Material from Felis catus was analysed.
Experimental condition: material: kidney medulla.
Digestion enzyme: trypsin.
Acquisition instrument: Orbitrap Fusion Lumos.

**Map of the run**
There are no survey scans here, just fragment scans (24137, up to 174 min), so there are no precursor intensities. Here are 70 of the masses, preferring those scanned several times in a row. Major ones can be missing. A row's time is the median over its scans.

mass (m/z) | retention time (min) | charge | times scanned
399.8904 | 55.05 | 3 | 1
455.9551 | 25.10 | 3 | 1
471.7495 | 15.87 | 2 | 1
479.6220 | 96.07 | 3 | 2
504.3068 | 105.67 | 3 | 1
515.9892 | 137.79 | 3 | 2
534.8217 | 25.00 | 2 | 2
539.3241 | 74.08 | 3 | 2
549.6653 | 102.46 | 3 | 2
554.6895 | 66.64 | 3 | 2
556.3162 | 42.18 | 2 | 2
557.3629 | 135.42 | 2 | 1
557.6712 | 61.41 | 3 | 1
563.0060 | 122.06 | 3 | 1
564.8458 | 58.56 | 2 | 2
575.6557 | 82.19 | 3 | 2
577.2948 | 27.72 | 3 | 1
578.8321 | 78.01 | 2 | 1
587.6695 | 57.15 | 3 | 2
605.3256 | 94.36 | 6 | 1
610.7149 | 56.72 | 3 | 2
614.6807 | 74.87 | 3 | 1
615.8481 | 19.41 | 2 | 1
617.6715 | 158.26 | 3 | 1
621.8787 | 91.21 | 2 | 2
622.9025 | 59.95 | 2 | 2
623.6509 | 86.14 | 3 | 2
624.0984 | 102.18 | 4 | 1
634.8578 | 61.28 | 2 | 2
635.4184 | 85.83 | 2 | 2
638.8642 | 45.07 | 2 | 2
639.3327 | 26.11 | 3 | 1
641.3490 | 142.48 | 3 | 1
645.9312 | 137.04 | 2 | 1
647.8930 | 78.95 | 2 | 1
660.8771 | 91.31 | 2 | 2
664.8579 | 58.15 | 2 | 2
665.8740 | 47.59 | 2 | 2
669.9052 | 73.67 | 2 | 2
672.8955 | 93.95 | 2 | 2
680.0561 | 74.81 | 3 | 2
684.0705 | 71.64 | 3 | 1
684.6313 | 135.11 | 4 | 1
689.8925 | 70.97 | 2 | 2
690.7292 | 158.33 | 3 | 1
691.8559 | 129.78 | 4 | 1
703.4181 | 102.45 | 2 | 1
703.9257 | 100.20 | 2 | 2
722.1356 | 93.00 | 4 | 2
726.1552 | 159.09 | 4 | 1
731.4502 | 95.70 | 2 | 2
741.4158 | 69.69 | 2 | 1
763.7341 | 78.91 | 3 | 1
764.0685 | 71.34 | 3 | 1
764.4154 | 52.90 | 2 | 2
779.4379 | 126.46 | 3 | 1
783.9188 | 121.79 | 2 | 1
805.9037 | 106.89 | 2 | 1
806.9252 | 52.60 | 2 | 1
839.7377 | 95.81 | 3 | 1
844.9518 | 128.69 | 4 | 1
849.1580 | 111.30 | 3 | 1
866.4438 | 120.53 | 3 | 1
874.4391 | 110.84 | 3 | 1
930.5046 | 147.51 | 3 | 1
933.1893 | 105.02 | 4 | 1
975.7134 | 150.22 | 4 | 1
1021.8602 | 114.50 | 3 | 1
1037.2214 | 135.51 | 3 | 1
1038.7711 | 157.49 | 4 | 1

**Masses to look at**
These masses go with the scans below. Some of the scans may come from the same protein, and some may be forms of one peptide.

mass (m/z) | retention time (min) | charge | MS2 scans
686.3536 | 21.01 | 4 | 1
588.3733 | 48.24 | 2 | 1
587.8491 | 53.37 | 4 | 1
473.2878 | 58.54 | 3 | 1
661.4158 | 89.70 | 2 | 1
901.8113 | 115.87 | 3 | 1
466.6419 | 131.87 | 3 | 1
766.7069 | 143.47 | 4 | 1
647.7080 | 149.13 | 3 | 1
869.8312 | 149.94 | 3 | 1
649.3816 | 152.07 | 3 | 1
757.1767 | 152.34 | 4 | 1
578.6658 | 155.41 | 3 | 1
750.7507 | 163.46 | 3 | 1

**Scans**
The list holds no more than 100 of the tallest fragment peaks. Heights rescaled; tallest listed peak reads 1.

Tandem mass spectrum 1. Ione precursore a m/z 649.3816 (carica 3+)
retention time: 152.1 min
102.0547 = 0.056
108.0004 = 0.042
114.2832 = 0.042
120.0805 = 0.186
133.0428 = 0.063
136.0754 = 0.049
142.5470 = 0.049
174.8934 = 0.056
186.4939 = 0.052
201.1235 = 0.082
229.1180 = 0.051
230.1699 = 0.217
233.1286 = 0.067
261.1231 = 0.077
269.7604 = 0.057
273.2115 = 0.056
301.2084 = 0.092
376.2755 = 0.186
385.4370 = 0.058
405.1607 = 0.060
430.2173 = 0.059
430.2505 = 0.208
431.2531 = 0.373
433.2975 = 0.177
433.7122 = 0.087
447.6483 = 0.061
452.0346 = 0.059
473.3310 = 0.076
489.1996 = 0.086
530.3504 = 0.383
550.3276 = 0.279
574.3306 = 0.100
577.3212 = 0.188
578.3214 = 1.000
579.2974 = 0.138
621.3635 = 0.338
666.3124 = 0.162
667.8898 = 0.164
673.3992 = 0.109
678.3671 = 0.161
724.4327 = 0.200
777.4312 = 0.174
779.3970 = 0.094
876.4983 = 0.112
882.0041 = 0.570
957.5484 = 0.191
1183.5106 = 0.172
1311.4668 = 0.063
Peaks accounted for:
- y6, 574.3306
- y7, 673.3992
- y11, 957.5484
- b3, 579.2974
- b4, 678.3671
- b5, 777.4312
- b6, 876.4983
- imm(F), 120.0805
- whole tag, 230.1699
Possible sequences: {"(tmt)-SFDVVVIGGGIVGLASAR": "90%"}
From: L-2-hydroxyglutarate dehydrogenase, mitochondrial (L2HGDH, A0ABI7WK43)

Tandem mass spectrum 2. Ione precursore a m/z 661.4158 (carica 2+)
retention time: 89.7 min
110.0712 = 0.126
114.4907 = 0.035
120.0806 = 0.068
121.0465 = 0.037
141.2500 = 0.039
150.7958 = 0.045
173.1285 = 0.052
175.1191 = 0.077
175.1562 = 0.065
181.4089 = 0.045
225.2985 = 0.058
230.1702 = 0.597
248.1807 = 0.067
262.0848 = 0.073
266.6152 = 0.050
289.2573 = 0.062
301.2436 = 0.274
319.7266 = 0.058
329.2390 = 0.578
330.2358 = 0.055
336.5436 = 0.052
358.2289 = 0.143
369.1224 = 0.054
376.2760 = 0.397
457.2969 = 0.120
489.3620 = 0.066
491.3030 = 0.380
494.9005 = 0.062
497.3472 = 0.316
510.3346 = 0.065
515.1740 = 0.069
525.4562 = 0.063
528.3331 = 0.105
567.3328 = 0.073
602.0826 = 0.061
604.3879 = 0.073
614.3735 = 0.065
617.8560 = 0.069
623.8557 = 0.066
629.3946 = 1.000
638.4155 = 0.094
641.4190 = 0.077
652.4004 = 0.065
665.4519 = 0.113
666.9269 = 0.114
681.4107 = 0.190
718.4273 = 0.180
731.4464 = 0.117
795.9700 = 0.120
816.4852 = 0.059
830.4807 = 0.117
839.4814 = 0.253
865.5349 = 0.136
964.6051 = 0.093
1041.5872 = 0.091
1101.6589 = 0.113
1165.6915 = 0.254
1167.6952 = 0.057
Peaks accounted for:
- y1, 376.2760
- y4, 681.4107
- y6, 865.5349
- y7, 964.6051
- b1, 358.2289
- b2, 457.2969
- b3, 528.3331
- b4, 641.4190
- a1, 330.2358
- imm(F), 120.0806
- whole tag, 230.1702
Possible sequences: {"(tmt)-QVALSFAK(tmt)": "98%"}
From: L-2-hydroxyglutarate dehydrogenase, mitochondrial (L2HGDH, A0ABI7WK43)

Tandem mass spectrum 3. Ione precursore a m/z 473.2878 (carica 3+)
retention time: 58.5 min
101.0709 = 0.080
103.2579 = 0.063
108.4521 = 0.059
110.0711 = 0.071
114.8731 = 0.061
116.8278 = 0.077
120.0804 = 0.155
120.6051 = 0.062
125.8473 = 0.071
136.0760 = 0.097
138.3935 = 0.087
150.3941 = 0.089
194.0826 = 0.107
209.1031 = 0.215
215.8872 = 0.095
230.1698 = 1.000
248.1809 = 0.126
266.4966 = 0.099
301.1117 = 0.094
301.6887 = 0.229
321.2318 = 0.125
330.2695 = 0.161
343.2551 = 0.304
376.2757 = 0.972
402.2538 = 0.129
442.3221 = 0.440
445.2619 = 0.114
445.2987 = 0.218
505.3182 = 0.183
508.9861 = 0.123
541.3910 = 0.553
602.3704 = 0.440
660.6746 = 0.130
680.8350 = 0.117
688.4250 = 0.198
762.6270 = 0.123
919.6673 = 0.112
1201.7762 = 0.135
Peaks accounted for:
- y1, 376.2757
- y2, 505.3182
- y3, 602.3704
- y3^2, 301.6887
- b1, 343.2551
- b2, 442.3221
- b3, 541.3910
- b4, 688.4250
- imm(Q), 101.0709
- whole tag, 230.1698
Possible sequences: {"(tmt)-LVVM(ox)QPEK(tmt)": "99%"}
From: Protein disulfide-isomerase (PDIA4, A0ABI8A4T8)

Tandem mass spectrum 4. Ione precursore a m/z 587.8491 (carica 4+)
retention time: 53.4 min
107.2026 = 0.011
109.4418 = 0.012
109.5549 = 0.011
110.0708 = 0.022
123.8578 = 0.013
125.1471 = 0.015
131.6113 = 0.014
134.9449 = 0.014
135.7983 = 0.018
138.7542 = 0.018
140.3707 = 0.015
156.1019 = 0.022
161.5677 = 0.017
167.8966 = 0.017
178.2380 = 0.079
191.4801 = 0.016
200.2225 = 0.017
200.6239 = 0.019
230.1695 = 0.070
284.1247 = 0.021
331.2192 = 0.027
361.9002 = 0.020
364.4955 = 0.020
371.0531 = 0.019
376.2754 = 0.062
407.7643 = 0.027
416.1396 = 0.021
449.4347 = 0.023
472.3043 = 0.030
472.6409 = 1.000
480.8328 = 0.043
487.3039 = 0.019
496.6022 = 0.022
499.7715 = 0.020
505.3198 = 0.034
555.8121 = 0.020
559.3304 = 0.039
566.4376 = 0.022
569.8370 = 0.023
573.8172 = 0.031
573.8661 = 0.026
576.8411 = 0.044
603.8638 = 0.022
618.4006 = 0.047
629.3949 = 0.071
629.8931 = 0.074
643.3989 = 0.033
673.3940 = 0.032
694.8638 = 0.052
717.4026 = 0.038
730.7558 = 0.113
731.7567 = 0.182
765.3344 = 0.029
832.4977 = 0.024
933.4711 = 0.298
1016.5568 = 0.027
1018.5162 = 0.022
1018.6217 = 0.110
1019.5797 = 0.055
Peaks accounted for:
- y1, 376.2754
- y4^2, 480.8328
- y6^2, 573.8661
- y8^3, 472.6409
- y14^3, 673.3940
- b1, 331.2192
- b3, 559.3304
- b5, 717.4026
- b7, 933.4711
- b11^2, 694.8638
- y7-NH3^2, 643.3989
- internal NK(tmt), 472.3043
- whole tag, 230.1695
Possible sequences: {"(tmt)-TVESATDIRADINK(tmt)K(tmt)": "99%"}
From: Lysosome-associated membrane glycoprotein 1 (LAMP1, A0ABI8A9Y9)

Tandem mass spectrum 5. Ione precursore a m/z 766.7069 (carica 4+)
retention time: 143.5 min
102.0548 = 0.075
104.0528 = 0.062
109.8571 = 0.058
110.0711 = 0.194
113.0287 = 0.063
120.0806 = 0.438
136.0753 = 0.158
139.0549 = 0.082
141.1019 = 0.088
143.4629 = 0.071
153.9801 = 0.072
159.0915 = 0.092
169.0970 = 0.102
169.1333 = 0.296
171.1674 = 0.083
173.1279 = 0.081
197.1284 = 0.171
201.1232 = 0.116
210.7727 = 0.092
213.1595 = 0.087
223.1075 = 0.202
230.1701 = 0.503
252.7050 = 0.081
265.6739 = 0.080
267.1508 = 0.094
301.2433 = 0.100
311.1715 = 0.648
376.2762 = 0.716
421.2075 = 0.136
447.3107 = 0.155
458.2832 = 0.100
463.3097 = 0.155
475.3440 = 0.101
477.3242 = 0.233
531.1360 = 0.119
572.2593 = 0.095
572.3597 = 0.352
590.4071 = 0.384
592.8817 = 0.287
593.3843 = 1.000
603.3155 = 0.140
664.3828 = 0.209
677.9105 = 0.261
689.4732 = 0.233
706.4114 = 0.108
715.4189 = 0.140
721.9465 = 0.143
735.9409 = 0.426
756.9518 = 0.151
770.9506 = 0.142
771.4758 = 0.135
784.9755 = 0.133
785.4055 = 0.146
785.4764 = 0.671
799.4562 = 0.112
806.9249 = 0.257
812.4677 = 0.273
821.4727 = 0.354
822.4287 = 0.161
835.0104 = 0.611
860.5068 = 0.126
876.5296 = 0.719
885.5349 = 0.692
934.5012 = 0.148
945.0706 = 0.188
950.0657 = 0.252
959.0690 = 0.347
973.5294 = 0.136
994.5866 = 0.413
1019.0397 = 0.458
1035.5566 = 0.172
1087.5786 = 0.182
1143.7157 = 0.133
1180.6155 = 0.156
Peaks accounted for:
- y1, 376.2762
- y2, 477.3242
- y3, 590.4071
- y4, 689.4732
- b6, 1143.7157
- b6^2, 572.3597
- b8^2, 677.9105
- b9^2, 770.9506
- b10^2, 821.4727
- b10-H2O^2, 812.4677
- a1, 301.2433
- imm(E), 102.0548
- imm(W), 159.0915
- whole tag, 230.1701
Possible sequences: {"(tmt)-VK(tmt)EISQPNWTPPPEVTLVLTK(tmt)": "90%"}
From: Protein disulfide-isomerase (PDIA4, A0ABI8A4T8)

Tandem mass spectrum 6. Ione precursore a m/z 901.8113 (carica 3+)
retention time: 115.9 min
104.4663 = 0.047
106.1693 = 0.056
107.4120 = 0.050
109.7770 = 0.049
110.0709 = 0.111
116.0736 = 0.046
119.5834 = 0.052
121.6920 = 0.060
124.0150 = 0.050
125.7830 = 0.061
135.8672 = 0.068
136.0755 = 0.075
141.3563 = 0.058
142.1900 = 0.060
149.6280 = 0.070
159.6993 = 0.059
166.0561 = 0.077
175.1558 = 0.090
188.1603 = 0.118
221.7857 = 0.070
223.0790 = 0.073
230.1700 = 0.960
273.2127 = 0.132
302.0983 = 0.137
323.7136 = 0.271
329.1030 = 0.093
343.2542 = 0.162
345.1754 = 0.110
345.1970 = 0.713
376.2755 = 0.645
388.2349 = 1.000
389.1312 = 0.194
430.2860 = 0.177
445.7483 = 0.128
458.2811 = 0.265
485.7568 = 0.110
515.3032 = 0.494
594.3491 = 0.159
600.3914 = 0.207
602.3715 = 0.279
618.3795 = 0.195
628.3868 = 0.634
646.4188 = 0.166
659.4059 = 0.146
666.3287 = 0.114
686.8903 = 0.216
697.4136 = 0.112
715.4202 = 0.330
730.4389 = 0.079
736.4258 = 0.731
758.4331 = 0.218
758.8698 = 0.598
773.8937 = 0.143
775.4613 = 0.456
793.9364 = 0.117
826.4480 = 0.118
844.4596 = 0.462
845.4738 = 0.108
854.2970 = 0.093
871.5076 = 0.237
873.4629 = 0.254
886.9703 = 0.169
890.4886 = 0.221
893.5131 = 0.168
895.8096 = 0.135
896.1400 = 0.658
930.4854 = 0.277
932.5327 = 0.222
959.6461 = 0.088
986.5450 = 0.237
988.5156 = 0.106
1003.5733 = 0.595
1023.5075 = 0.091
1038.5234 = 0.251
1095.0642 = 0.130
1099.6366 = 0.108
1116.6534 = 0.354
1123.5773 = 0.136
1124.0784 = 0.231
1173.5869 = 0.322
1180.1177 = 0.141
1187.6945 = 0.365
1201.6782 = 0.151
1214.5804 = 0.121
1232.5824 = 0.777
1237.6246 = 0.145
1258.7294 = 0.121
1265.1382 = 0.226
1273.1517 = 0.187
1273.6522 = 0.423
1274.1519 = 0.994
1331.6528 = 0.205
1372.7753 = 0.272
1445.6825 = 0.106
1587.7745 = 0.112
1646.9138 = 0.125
Peaks accounted for:
- y1, 376.2755
- y4, 646.4188
- y4^2, 323.7136
- y5, 775.4613
- y5^2, 388.2349
- y6, 890.4886
- y6^2, 445.7483
- y7, 1003.5733
- y8, 1116.6534
- y9, 1187.6945
- y9^2, 594.3491
- y10, 1258.7294
- y11, 1372.7753
- y11^2, 686.8903
- y12^2, 736.4258
- y13^2, 793.9364
- y15^2, 886.9703
- y16^2, 930.4854
- y18^2, 1038.5234
- y19^2, 1095.0642
- y20^2, 1123.5773
- y21^2, 1180.1177
- b1, 345.1970
- b2, 458.2811
- b3, 515.3032
- b4, 628.3868
- b5, 715.4202
- b6, 844.4596
- b8, 988.5156
- b10, 1232.5824
- b11, 1331.6528
- b12, 1445.6825
- b14, 1587.7745
- y5-NH3, 758.4331
- y6-NH3, 873.4629
- y7-NH3, 986.5450
- y8-NH3, 1099.6366
- b5-H2O, 697.4136
- b6-H2O, 826.4480
- b10-H2O, 1214.5804
- a2, 430.2860
- a4, 600.3914
- prec-H2O^3, 895.8096
- prec-NH3^3, 896.1400
- internal GED, 302.0983
- internal SGED, 389.1312
- whole tag, 230.1700
- y20^2+i, 1124.0784
Possible sequences: {"(tmt)-DLGLSESGEDVNAAILDEGGRK(tmt)": "99%"}
From: Protein disulfide-isomerase (PDIA4, A0ABI8A4T8)

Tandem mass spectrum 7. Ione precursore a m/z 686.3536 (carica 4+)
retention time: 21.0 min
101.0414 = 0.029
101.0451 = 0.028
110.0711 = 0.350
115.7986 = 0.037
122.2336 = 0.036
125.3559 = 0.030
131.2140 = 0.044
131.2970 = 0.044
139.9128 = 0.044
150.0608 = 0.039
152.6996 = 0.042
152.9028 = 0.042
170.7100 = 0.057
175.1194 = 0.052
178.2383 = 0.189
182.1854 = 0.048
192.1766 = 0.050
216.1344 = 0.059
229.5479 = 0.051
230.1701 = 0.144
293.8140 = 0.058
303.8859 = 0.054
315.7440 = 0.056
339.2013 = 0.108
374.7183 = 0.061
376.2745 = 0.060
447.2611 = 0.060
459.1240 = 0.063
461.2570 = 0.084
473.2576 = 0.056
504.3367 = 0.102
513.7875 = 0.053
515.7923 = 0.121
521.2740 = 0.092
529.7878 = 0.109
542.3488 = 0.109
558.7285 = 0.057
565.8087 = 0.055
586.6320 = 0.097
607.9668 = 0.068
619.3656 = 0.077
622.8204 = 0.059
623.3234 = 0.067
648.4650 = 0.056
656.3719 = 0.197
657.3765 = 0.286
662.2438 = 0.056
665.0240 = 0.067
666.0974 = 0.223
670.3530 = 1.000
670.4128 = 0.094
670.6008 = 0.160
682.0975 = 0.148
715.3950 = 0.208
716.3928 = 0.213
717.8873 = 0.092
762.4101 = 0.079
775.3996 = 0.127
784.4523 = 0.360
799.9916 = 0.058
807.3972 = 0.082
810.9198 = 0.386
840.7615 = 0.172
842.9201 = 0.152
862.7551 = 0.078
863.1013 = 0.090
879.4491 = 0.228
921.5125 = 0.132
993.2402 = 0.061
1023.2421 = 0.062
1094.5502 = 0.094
Peaks accounted for:
- y1, 376.2745
- y2, 504.3367
- y3, 619.3656
- y9^2, 807.3972
- y10^2, 842.9201
- y11^3, 607.9668
- b4, 542.3488
- b6, 670.4128
- b7, 784.4523
- b8, 921.5125
- b8^2, 461.2570
- b9^2, 529.7878
- b11^2, 622.8204
- b15^3, 670.3530
- y9-CH4SO^2, 775.3996
- y10-CH4SO^2, 810.9198
- b9-NH3^2, 521.2740
- prec-NH3^4, 682.0975
- imm(H), 110.0711
- whole tag, 230.1701
- b11^2+i, 623.3234
Possible sequences: {"(tmt)-AAVAAGNHHADM(ox)EMK(tmt)DDQK(tmt)": "60%", "(tmt)-AAVAAGNHHADMEM(ox)K(tmt)DDQK(tmt)": "40%"}
From: peptidylprolyl isomerase (FKBP4, A0ABI7Z705)

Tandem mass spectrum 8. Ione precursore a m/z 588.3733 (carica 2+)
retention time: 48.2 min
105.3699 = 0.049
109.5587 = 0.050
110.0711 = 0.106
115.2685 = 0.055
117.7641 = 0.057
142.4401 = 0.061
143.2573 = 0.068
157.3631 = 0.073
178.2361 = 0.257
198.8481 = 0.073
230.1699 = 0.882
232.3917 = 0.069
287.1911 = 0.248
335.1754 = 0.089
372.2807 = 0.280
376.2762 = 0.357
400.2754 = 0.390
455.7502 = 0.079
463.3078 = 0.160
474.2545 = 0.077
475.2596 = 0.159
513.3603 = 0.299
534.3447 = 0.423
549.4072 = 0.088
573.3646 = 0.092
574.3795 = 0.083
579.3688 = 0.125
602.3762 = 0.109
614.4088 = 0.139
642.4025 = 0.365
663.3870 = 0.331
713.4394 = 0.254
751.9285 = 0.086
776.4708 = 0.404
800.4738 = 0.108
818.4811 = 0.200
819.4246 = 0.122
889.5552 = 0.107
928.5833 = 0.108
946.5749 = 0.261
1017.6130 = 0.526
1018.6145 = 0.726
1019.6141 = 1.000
Peaks accounted for:
- y1, 376.2762
- y2, 463.3078
- y3, 534.3447
- y4, 663.3870
- y5, 776.4708
- y6, 889.5552
- b1, 287.1911
- b2, 400.2754
- b3, 513.3603
- b4, 642.4025
- b5, 713.4394
- b6, 800.4738
- a2, 372.2807
- a4, 614.4088
- prec-H2O^2, 579.3688
- whole tag, 230.1699
Possible sequences: {"(tmt)-GILEASK(tmt)": "99%"}
From: ATP-dependent (S)-NAD(P)H-hydrate dehydratase (CARKD, A0ABI7WHA6)

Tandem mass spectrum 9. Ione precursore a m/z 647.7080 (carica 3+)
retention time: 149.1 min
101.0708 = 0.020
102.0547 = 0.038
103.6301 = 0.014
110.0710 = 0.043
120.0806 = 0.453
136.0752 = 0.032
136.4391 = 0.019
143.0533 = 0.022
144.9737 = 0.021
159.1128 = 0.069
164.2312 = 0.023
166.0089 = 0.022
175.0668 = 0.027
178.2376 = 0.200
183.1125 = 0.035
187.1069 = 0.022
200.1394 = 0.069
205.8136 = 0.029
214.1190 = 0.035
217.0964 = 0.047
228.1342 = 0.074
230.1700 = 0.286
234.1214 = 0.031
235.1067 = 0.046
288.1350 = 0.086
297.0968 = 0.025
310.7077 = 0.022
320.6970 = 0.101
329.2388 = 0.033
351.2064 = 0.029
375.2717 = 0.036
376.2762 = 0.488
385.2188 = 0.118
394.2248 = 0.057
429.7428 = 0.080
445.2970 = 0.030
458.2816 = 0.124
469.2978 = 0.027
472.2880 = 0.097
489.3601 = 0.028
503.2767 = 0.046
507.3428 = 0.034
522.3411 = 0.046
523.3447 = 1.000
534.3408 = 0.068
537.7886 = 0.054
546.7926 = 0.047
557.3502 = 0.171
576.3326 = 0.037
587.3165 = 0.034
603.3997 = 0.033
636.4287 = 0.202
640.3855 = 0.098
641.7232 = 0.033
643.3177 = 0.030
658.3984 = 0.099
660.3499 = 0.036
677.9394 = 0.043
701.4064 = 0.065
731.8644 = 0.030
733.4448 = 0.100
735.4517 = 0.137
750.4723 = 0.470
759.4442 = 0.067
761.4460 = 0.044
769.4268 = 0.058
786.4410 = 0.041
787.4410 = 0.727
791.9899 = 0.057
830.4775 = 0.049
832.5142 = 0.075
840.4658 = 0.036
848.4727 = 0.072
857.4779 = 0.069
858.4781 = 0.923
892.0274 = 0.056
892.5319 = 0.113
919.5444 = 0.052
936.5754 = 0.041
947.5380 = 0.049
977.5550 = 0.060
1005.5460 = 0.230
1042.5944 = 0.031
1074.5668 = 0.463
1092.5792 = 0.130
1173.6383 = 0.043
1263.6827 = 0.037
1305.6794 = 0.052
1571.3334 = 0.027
Peaks accounted for:
- y1, 376.2762
- y2, 523.3447
- y3, 636.4287
- y4, 750.4723
- y6, 936.5754
- b1, 329.2388
- b2, 458.2816
- b3, 557.3502
- b4, 658.3984
- b5, 787.4410
- b6, 858.4781
- b7, 1005.5460
- b8, 1092.5792
- b10, 1305.6794
- y4-NH3, 733.4448
- y5-NH3, 832.5142
- y6-NH3, 919.5444
- b4-H2O, 640.3855
- b5-H2O, 769.4268
- b6-H2O, 840.4658
- b8-H2O, 1074.5668
- b9-H2O, 1173.6383
- a5, 759.4442
- a6, 830.4775
- a7, 977.5550
- internal SV-CO, 159.1128
- internal SV, 187.1069
- internal NI-CO, 200.1394
- internal VN, 214.1190
- internal FS-H2O, 217.0964
- internal NI, 228.1342
- internal FS, 235.1067
- imm(E), 102.0547
- imm(F), 120.0806
- whole tag, 230.1700
Possible sequences: {"(tmt)-VEVTEAFSVNIFK(tmt)": "99%"}
From: Lysosome-associated membrane glycoprotein 1 (LAMP1, A0ABI8A9Y9)

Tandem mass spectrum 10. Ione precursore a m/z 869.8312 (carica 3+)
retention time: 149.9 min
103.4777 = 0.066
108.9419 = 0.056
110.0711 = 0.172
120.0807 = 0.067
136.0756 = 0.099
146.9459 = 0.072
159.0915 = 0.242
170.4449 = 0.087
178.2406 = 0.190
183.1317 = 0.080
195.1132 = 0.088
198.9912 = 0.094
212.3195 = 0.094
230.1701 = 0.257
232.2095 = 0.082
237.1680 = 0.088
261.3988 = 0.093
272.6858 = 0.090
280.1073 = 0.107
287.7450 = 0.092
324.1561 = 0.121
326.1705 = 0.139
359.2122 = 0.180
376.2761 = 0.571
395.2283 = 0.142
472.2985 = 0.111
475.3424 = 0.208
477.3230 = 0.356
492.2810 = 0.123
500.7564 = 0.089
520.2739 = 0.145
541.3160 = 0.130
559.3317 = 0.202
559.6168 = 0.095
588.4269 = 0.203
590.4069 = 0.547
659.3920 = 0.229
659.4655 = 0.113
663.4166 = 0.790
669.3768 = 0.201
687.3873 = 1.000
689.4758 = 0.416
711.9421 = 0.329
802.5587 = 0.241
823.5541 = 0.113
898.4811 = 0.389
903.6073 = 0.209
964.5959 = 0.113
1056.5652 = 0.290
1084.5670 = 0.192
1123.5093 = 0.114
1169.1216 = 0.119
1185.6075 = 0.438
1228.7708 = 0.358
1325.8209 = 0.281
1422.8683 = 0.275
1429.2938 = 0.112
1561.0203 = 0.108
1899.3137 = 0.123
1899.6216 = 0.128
Relative to scan 5, the neutral mass is about 456.33 Da lighter. Recurring here: scan 5's y1, y2, y3 and y4. Shifted by that mass: scan 5's b6 to 687.3873 (b4 here).
Peaks accounted for:
- y1, 376.2761
- y2, 477.3230
- y3, 590.4069
- y4, 689.4758
- y5, 802.5587
- y6, 903.6073
- y9, 1228.7708
- y10, 1325.8209
- y10^2, 663.4166
- y11, 1422.8683
- y11^2, 711.9421
- b1, 359.2122
- b2, 472.2985
- b3, 559.3317
- b4, 687.3873
- b6, 898.4811
- b7, 1084.5670
- b8, 1185.6075
- b3-H2O, 541.3160
- b4-H2O, 669.3768
- a4, 659.3920
- a7, 1056.5652
- internal PP, 195.1132
- internal PPE, 324.1561
- internal PEV, 326.1705
- internal PPPEV, 520.2739
- imm(W), 159.0915
- whole tag, 230.1701
Possible sequences: {"(tmt)-EISQPNWTPPPEVTLVLTK(tmt)": "99%"}
From: Protein disulfide-isomerase (PDIA4, A0ABI8A4T8)

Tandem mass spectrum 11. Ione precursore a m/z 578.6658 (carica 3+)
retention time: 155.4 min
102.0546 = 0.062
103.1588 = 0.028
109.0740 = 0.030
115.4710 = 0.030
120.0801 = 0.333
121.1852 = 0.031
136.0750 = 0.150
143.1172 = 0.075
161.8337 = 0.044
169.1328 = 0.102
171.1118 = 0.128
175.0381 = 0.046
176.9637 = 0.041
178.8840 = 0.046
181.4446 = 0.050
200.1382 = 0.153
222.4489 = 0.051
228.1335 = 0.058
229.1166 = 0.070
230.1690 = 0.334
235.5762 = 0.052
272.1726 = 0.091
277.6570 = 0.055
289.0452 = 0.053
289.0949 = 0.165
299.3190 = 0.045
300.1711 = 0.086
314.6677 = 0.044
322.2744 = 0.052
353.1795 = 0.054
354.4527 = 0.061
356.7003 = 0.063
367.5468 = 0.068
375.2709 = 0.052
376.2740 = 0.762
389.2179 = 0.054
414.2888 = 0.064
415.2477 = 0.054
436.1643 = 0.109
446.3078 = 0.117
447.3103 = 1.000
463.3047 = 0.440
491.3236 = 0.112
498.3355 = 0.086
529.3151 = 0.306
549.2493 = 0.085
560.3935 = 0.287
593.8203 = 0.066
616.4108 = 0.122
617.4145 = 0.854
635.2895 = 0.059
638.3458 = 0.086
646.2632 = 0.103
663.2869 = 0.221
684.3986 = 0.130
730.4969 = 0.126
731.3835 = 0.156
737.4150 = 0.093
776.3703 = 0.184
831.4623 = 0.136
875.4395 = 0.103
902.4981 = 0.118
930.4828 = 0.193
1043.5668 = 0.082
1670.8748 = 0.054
Peaks accounted for:
- y1, 376.2740
- y2, 447.3103
- y3, 560.3935
- y4, 617.4145
- y5, 730.4969
- b2, 228.1335
- b5, 663.2869
- b6, 776.3703
- b7, 875.4395
- b5-NH3, 646.2632
- a2, 200.1382
- a5, 635.2895
- internal IG-CO, 143.1172
- internal IG, 171.1118
- internal VE, 229.1166
- internal C(cam)Q, 289.0949
- internal QFL, 389.2179
- internal C(cam)QF, 436.1643
- internal IC(cam)QF, 549.2493
- imm(E), 102.0546
- imm(F), 120.0801
- whole tag, 230.1690
Possible sequences: {"NIC(cam)QFLVEIGLAK(tmt)": "99%"}
From: SUI1 domain-containing protein (EIF1, A0ABI7Z467)

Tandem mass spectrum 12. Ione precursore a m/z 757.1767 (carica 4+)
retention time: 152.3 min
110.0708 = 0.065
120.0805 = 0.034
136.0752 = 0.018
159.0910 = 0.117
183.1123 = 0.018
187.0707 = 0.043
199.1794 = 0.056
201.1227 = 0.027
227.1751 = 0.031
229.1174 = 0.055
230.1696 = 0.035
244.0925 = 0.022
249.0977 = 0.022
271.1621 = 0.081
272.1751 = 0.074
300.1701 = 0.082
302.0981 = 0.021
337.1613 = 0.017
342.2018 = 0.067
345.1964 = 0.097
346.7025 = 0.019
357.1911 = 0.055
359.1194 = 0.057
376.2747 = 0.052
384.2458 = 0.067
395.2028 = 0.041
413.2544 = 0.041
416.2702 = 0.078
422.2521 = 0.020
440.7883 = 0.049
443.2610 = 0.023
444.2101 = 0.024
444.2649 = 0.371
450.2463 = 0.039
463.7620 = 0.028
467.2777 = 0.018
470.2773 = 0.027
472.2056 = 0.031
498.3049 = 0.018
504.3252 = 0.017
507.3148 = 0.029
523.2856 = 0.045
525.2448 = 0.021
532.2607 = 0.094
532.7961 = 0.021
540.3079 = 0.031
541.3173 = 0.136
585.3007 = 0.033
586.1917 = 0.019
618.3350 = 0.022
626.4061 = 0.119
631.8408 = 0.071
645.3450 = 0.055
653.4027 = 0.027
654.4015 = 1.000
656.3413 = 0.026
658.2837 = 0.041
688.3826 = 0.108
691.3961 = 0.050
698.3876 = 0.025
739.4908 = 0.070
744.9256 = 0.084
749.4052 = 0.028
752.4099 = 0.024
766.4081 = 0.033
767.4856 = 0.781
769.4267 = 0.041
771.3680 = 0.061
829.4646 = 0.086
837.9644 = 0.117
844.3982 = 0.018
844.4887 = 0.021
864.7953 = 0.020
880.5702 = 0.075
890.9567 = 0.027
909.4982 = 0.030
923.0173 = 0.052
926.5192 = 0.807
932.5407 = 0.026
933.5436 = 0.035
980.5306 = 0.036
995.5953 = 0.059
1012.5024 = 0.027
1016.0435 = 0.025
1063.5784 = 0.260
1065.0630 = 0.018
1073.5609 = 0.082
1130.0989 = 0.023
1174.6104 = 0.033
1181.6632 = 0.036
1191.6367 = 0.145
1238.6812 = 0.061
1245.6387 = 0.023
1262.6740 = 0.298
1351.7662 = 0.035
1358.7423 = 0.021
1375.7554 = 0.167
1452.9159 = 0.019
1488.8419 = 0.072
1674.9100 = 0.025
Peaks accounted for:
- y3, 395.2028
- y4, 532.2607
- y5, 645.3450
- y7, 829.4646
- y8, 926.5192
- y8^2, 463.7620
- y9, 1063.5784
- y10, 1191.6367
- y11, 1262.6740
- y11^2, 631.8408
- y12, 1375.7554
- y12^2, 688.3826
- y13, 1488.8419
- y13^2, 744.9256
- y14, 1674.9100
- y14^2, 837.9644
- y16^2, 923.0173
- y17^2, 980.5306
- y18^2, 1016.0435
- y19^2, 1073.5609
- y20^2, 1130.0989
- b1, 345.1964
- b2, 444.2649
- b3, 541.3173
- b4, 654.4015
- b5, 767.4856
- b6, 880.5702
- b7, 995.5953
- b9, 1181.6632
- b10, 1238.6812
- b11, 1351.7662
- y8-NH3, 909.4982
- y10-NH3, 1174.6104
- y11-NH3, 1245.6387
- y12-NH3, 1358.7423
- a2, 416.2702
- a4, 626.4061
- a5, 739.4908
- internal DA, 187.0707
- internal II-CO, 199.1794
- internal ID-CO, 201.1227
- internal II, 227.1751
- internal ID, 229.1174
- internal ADG, 244.0925
- internal LW-CO, 272.1751
- internal LW, 300.1701
- internal DAD, 302.0981
- internal AQH, 337.1613
- internal IID, 342.2018
- internal GLW, 357.1911
- internal DADG, 359.1194
- internal LWL, 413.2544
- internal IAQH, 450.2463
- internal GLWL, 470.2773
- imm(H), 110.0708
- imm(Y), 136.0752
- imm(W), 159.0910
- whole tag, 230.1696
Possible sequences: {"(tmt)-DVPIIIDADGLWLIAQHPALIHGYR": "99%"}
From: ATP-dependent (S)-NAD(P)H-hydrate dehydratase (CARKD, A0ABI7WHA6)

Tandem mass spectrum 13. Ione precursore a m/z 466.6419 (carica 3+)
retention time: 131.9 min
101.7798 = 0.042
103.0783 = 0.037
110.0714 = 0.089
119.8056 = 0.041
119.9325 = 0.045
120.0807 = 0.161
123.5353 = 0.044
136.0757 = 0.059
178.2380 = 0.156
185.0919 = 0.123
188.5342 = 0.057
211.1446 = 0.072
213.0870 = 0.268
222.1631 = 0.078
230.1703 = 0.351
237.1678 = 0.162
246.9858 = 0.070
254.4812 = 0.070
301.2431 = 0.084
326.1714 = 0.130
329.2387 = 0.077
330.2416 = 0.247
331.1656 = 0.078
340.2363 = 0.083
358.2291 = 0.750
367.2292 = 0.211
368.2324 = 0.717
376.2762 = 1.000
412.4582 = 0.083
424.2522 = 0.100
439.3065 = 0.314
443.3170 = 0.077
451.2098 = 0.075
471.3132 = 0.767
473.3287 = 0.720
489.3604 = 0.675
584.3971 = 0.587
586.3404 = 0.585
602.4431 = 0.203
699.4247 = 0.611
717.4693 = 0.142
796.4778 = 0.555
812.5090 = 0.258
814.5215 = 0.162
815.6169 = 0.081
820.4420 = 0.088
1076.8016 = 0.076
Peaks accounted for:
- y1, 376.2762
- y2, 473.3287
- y2^2, 237.1678
- b1, 358.2291
- b2, 471.3132
- b3, 586.3404
- b4, 699.4247
- b5, 812.5090
- a2, 443.3170
- internal LP, 211.1446
- whole tag, 230.1703
Possible sequences: {"(tmt)-QLDLLLPK(tmt)": "99%"}
From: Prostacyclin synthase (PTGIS, A0ABI7XVQ9)

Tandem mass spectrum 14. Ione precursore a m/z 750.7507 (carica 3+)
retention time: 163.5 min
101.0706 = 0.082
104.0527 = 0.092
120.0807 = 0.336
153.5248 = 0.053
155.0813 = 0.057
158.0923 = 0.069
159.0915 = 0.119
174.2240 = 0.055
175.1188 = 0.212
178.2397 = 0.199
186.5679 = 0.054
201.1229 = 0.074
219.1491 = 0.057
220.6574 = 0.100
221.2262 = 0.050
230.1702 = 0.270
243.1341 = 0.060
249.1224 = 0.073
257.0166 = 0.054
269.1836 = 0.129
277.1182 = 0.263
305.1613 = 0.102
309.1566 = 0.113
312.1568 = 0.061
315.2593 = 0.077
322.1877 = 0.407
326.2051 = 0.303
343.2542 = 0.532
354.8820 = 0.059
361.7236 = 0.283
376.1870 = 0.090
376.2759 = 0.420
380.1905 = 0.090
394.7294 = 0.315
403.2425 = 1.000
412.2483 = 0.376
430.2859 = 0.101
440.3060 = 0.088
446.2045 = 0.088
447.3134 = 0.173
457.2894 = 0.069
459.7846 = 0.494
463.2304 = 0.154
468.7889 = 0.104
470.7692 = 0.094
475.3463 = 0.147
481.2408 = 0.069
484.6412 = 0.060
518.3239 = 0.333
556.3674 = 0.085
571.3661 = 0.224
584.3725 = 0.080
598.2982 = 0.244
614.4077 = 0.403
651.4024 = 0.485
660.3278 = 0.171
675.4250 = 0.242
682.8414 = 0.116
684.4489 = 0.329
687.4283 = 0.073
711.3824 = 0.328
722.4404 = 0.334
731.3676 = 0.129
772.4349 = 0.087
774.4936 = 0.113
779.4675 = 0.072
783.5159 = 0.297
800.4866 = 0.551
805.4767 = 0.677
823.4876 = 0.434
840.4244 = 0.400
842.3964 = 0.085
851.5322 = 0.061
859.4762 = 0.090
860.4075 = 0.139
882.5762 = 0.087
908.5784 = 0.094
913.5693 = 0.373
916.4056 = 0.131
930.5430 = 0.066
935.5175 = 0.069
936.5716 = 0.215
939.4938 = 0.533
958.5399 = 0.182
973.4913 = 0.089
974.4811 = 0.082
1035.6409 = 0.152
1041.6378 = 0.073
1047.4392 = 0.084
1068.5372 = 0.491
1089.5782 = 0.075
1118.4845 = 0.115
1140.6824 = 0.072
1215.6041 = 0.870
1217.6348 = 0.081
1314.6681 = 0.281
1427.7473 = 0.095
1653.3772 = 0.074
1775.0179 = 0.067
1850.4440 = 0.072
Peaks accounted for:
- y1, 175.1188
- y2, 322.1877
- y4, 598.2982
- y5, 711.3824
- y6, 840.4244
- y7, 939.4938
- y8, 1068.5372
- y9, 1215.6041
- y10, 1314.6681
- y11, 1427.7473
- b1, 343.2542
- b2, 440.3060
- b4, 651.4024
- b5, 722.4404
- b6, 823.4876
- b7, 936.5716
- b8, 1035.6409
- y1-NH3, 158.0923
- y2-NH3, 305.1613
- b6-H2O, 805.4767
- a1, 315.2593
- a7, 908.5784
- internal PPN, 309.1566
- internal VFE, 376.1870
- internal PPNA, 380.1905
- internal PPNAT, 481.2408
- imm(F), 120.0807
- whole tag, 230.1702
Possible sequences: {"(tmt)-IPPNATLVFEVELFEFR": "99%"}
From: peptidylprolyl isomerase (FKBP4, A0ABI7Z705)

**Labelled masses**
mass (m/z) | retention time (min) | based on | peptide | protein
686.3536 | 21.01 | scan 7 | (tmt)-AAVAAGNHHADM(ox)EMK(tmt)DDQK(tmt) (site uncertain) | FKBP4
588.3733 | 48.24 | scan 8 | (tmt)-GILEASK(tmt) | CARKD
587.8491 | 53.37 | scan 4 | (tmt)-TVESATDIRADINK(tmt)K(tmt) | LAMP1
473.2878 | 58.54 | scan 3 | (tmt)-LVVM(ox)QPEK(tmt) | PDIA4
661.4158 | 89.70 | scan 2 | (tmt)-QVALSFAK(tmt) | L2HGDH
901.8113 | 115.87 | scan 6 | (tmt)-DLGLSESGEDVNAAILDEGGRK(tmt) | PDIA4
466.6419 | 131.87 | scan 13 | (tmt)-QLDLLLPK(tmt) | PTGIS
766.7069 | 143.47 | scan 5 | (tmt)-VK(tmt)EISQPNWTPPPEVTLVLTK(tmt) | PDIA4
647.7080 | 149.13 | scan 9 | (tmt)-VEVTEAFSVNIFK(tmt) | LAMP1
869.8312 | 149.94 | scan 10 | (tmt)-EISQPNWTPPPEVTLVLTK(tmt) | PDIA4
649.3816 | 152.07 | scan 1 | (tmt)-SFDVVVIGGGIVGLASAR | L2HGDH
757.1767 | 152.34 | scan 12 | (tmt)-DVPIIIDADGLWLIAQHPALIHGYR | CARKD
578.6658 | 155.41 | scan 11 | NIC(cam)QFLVEIGLAK(tmt) | EIF1
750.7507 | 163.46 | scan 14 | (tmt)-IPPNATLVFEVELFEFR | FKBP4

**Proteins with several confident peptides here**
- Scans 1 and 2: 2 peptides of L-2-hydroxyglutarate dehydrogenase, mitochondrial (L2HGDH, A0ABI7WK43). These scans cover residues 54-71 and 203-210 of its 469 residues.
- Scans 3, 5, 6 and 10: 4 peptides of Protein disulfide-isomerase (PDIA4, A0ABI8A4T8). These scans cover residues 314-334, 505-512 and 614-635 of its 795 residues.
- Scans 4 and 9: 2 peptides of Lysosome-associated membrane glycoprotein 1 (LAMP1, A0ABI8A9Y9). These scans cover residues 135-149 and 364-376 of its 437 residues.
- Scans 7 and 14: 2 peptides of peptidylprolyl isomerase (FKBP4, A0ABI7Z705). These scans cover residues 122-138 and 427-445 of its 464 residues.
- Scans 8 and 12: 2 peptides of ATP-dependent (S)-NAD(P)H-hydrate dehydratase (CARKD, A0ABI7WHA6). These scans cover residues 137-143 and 146-170 of its 318 residues.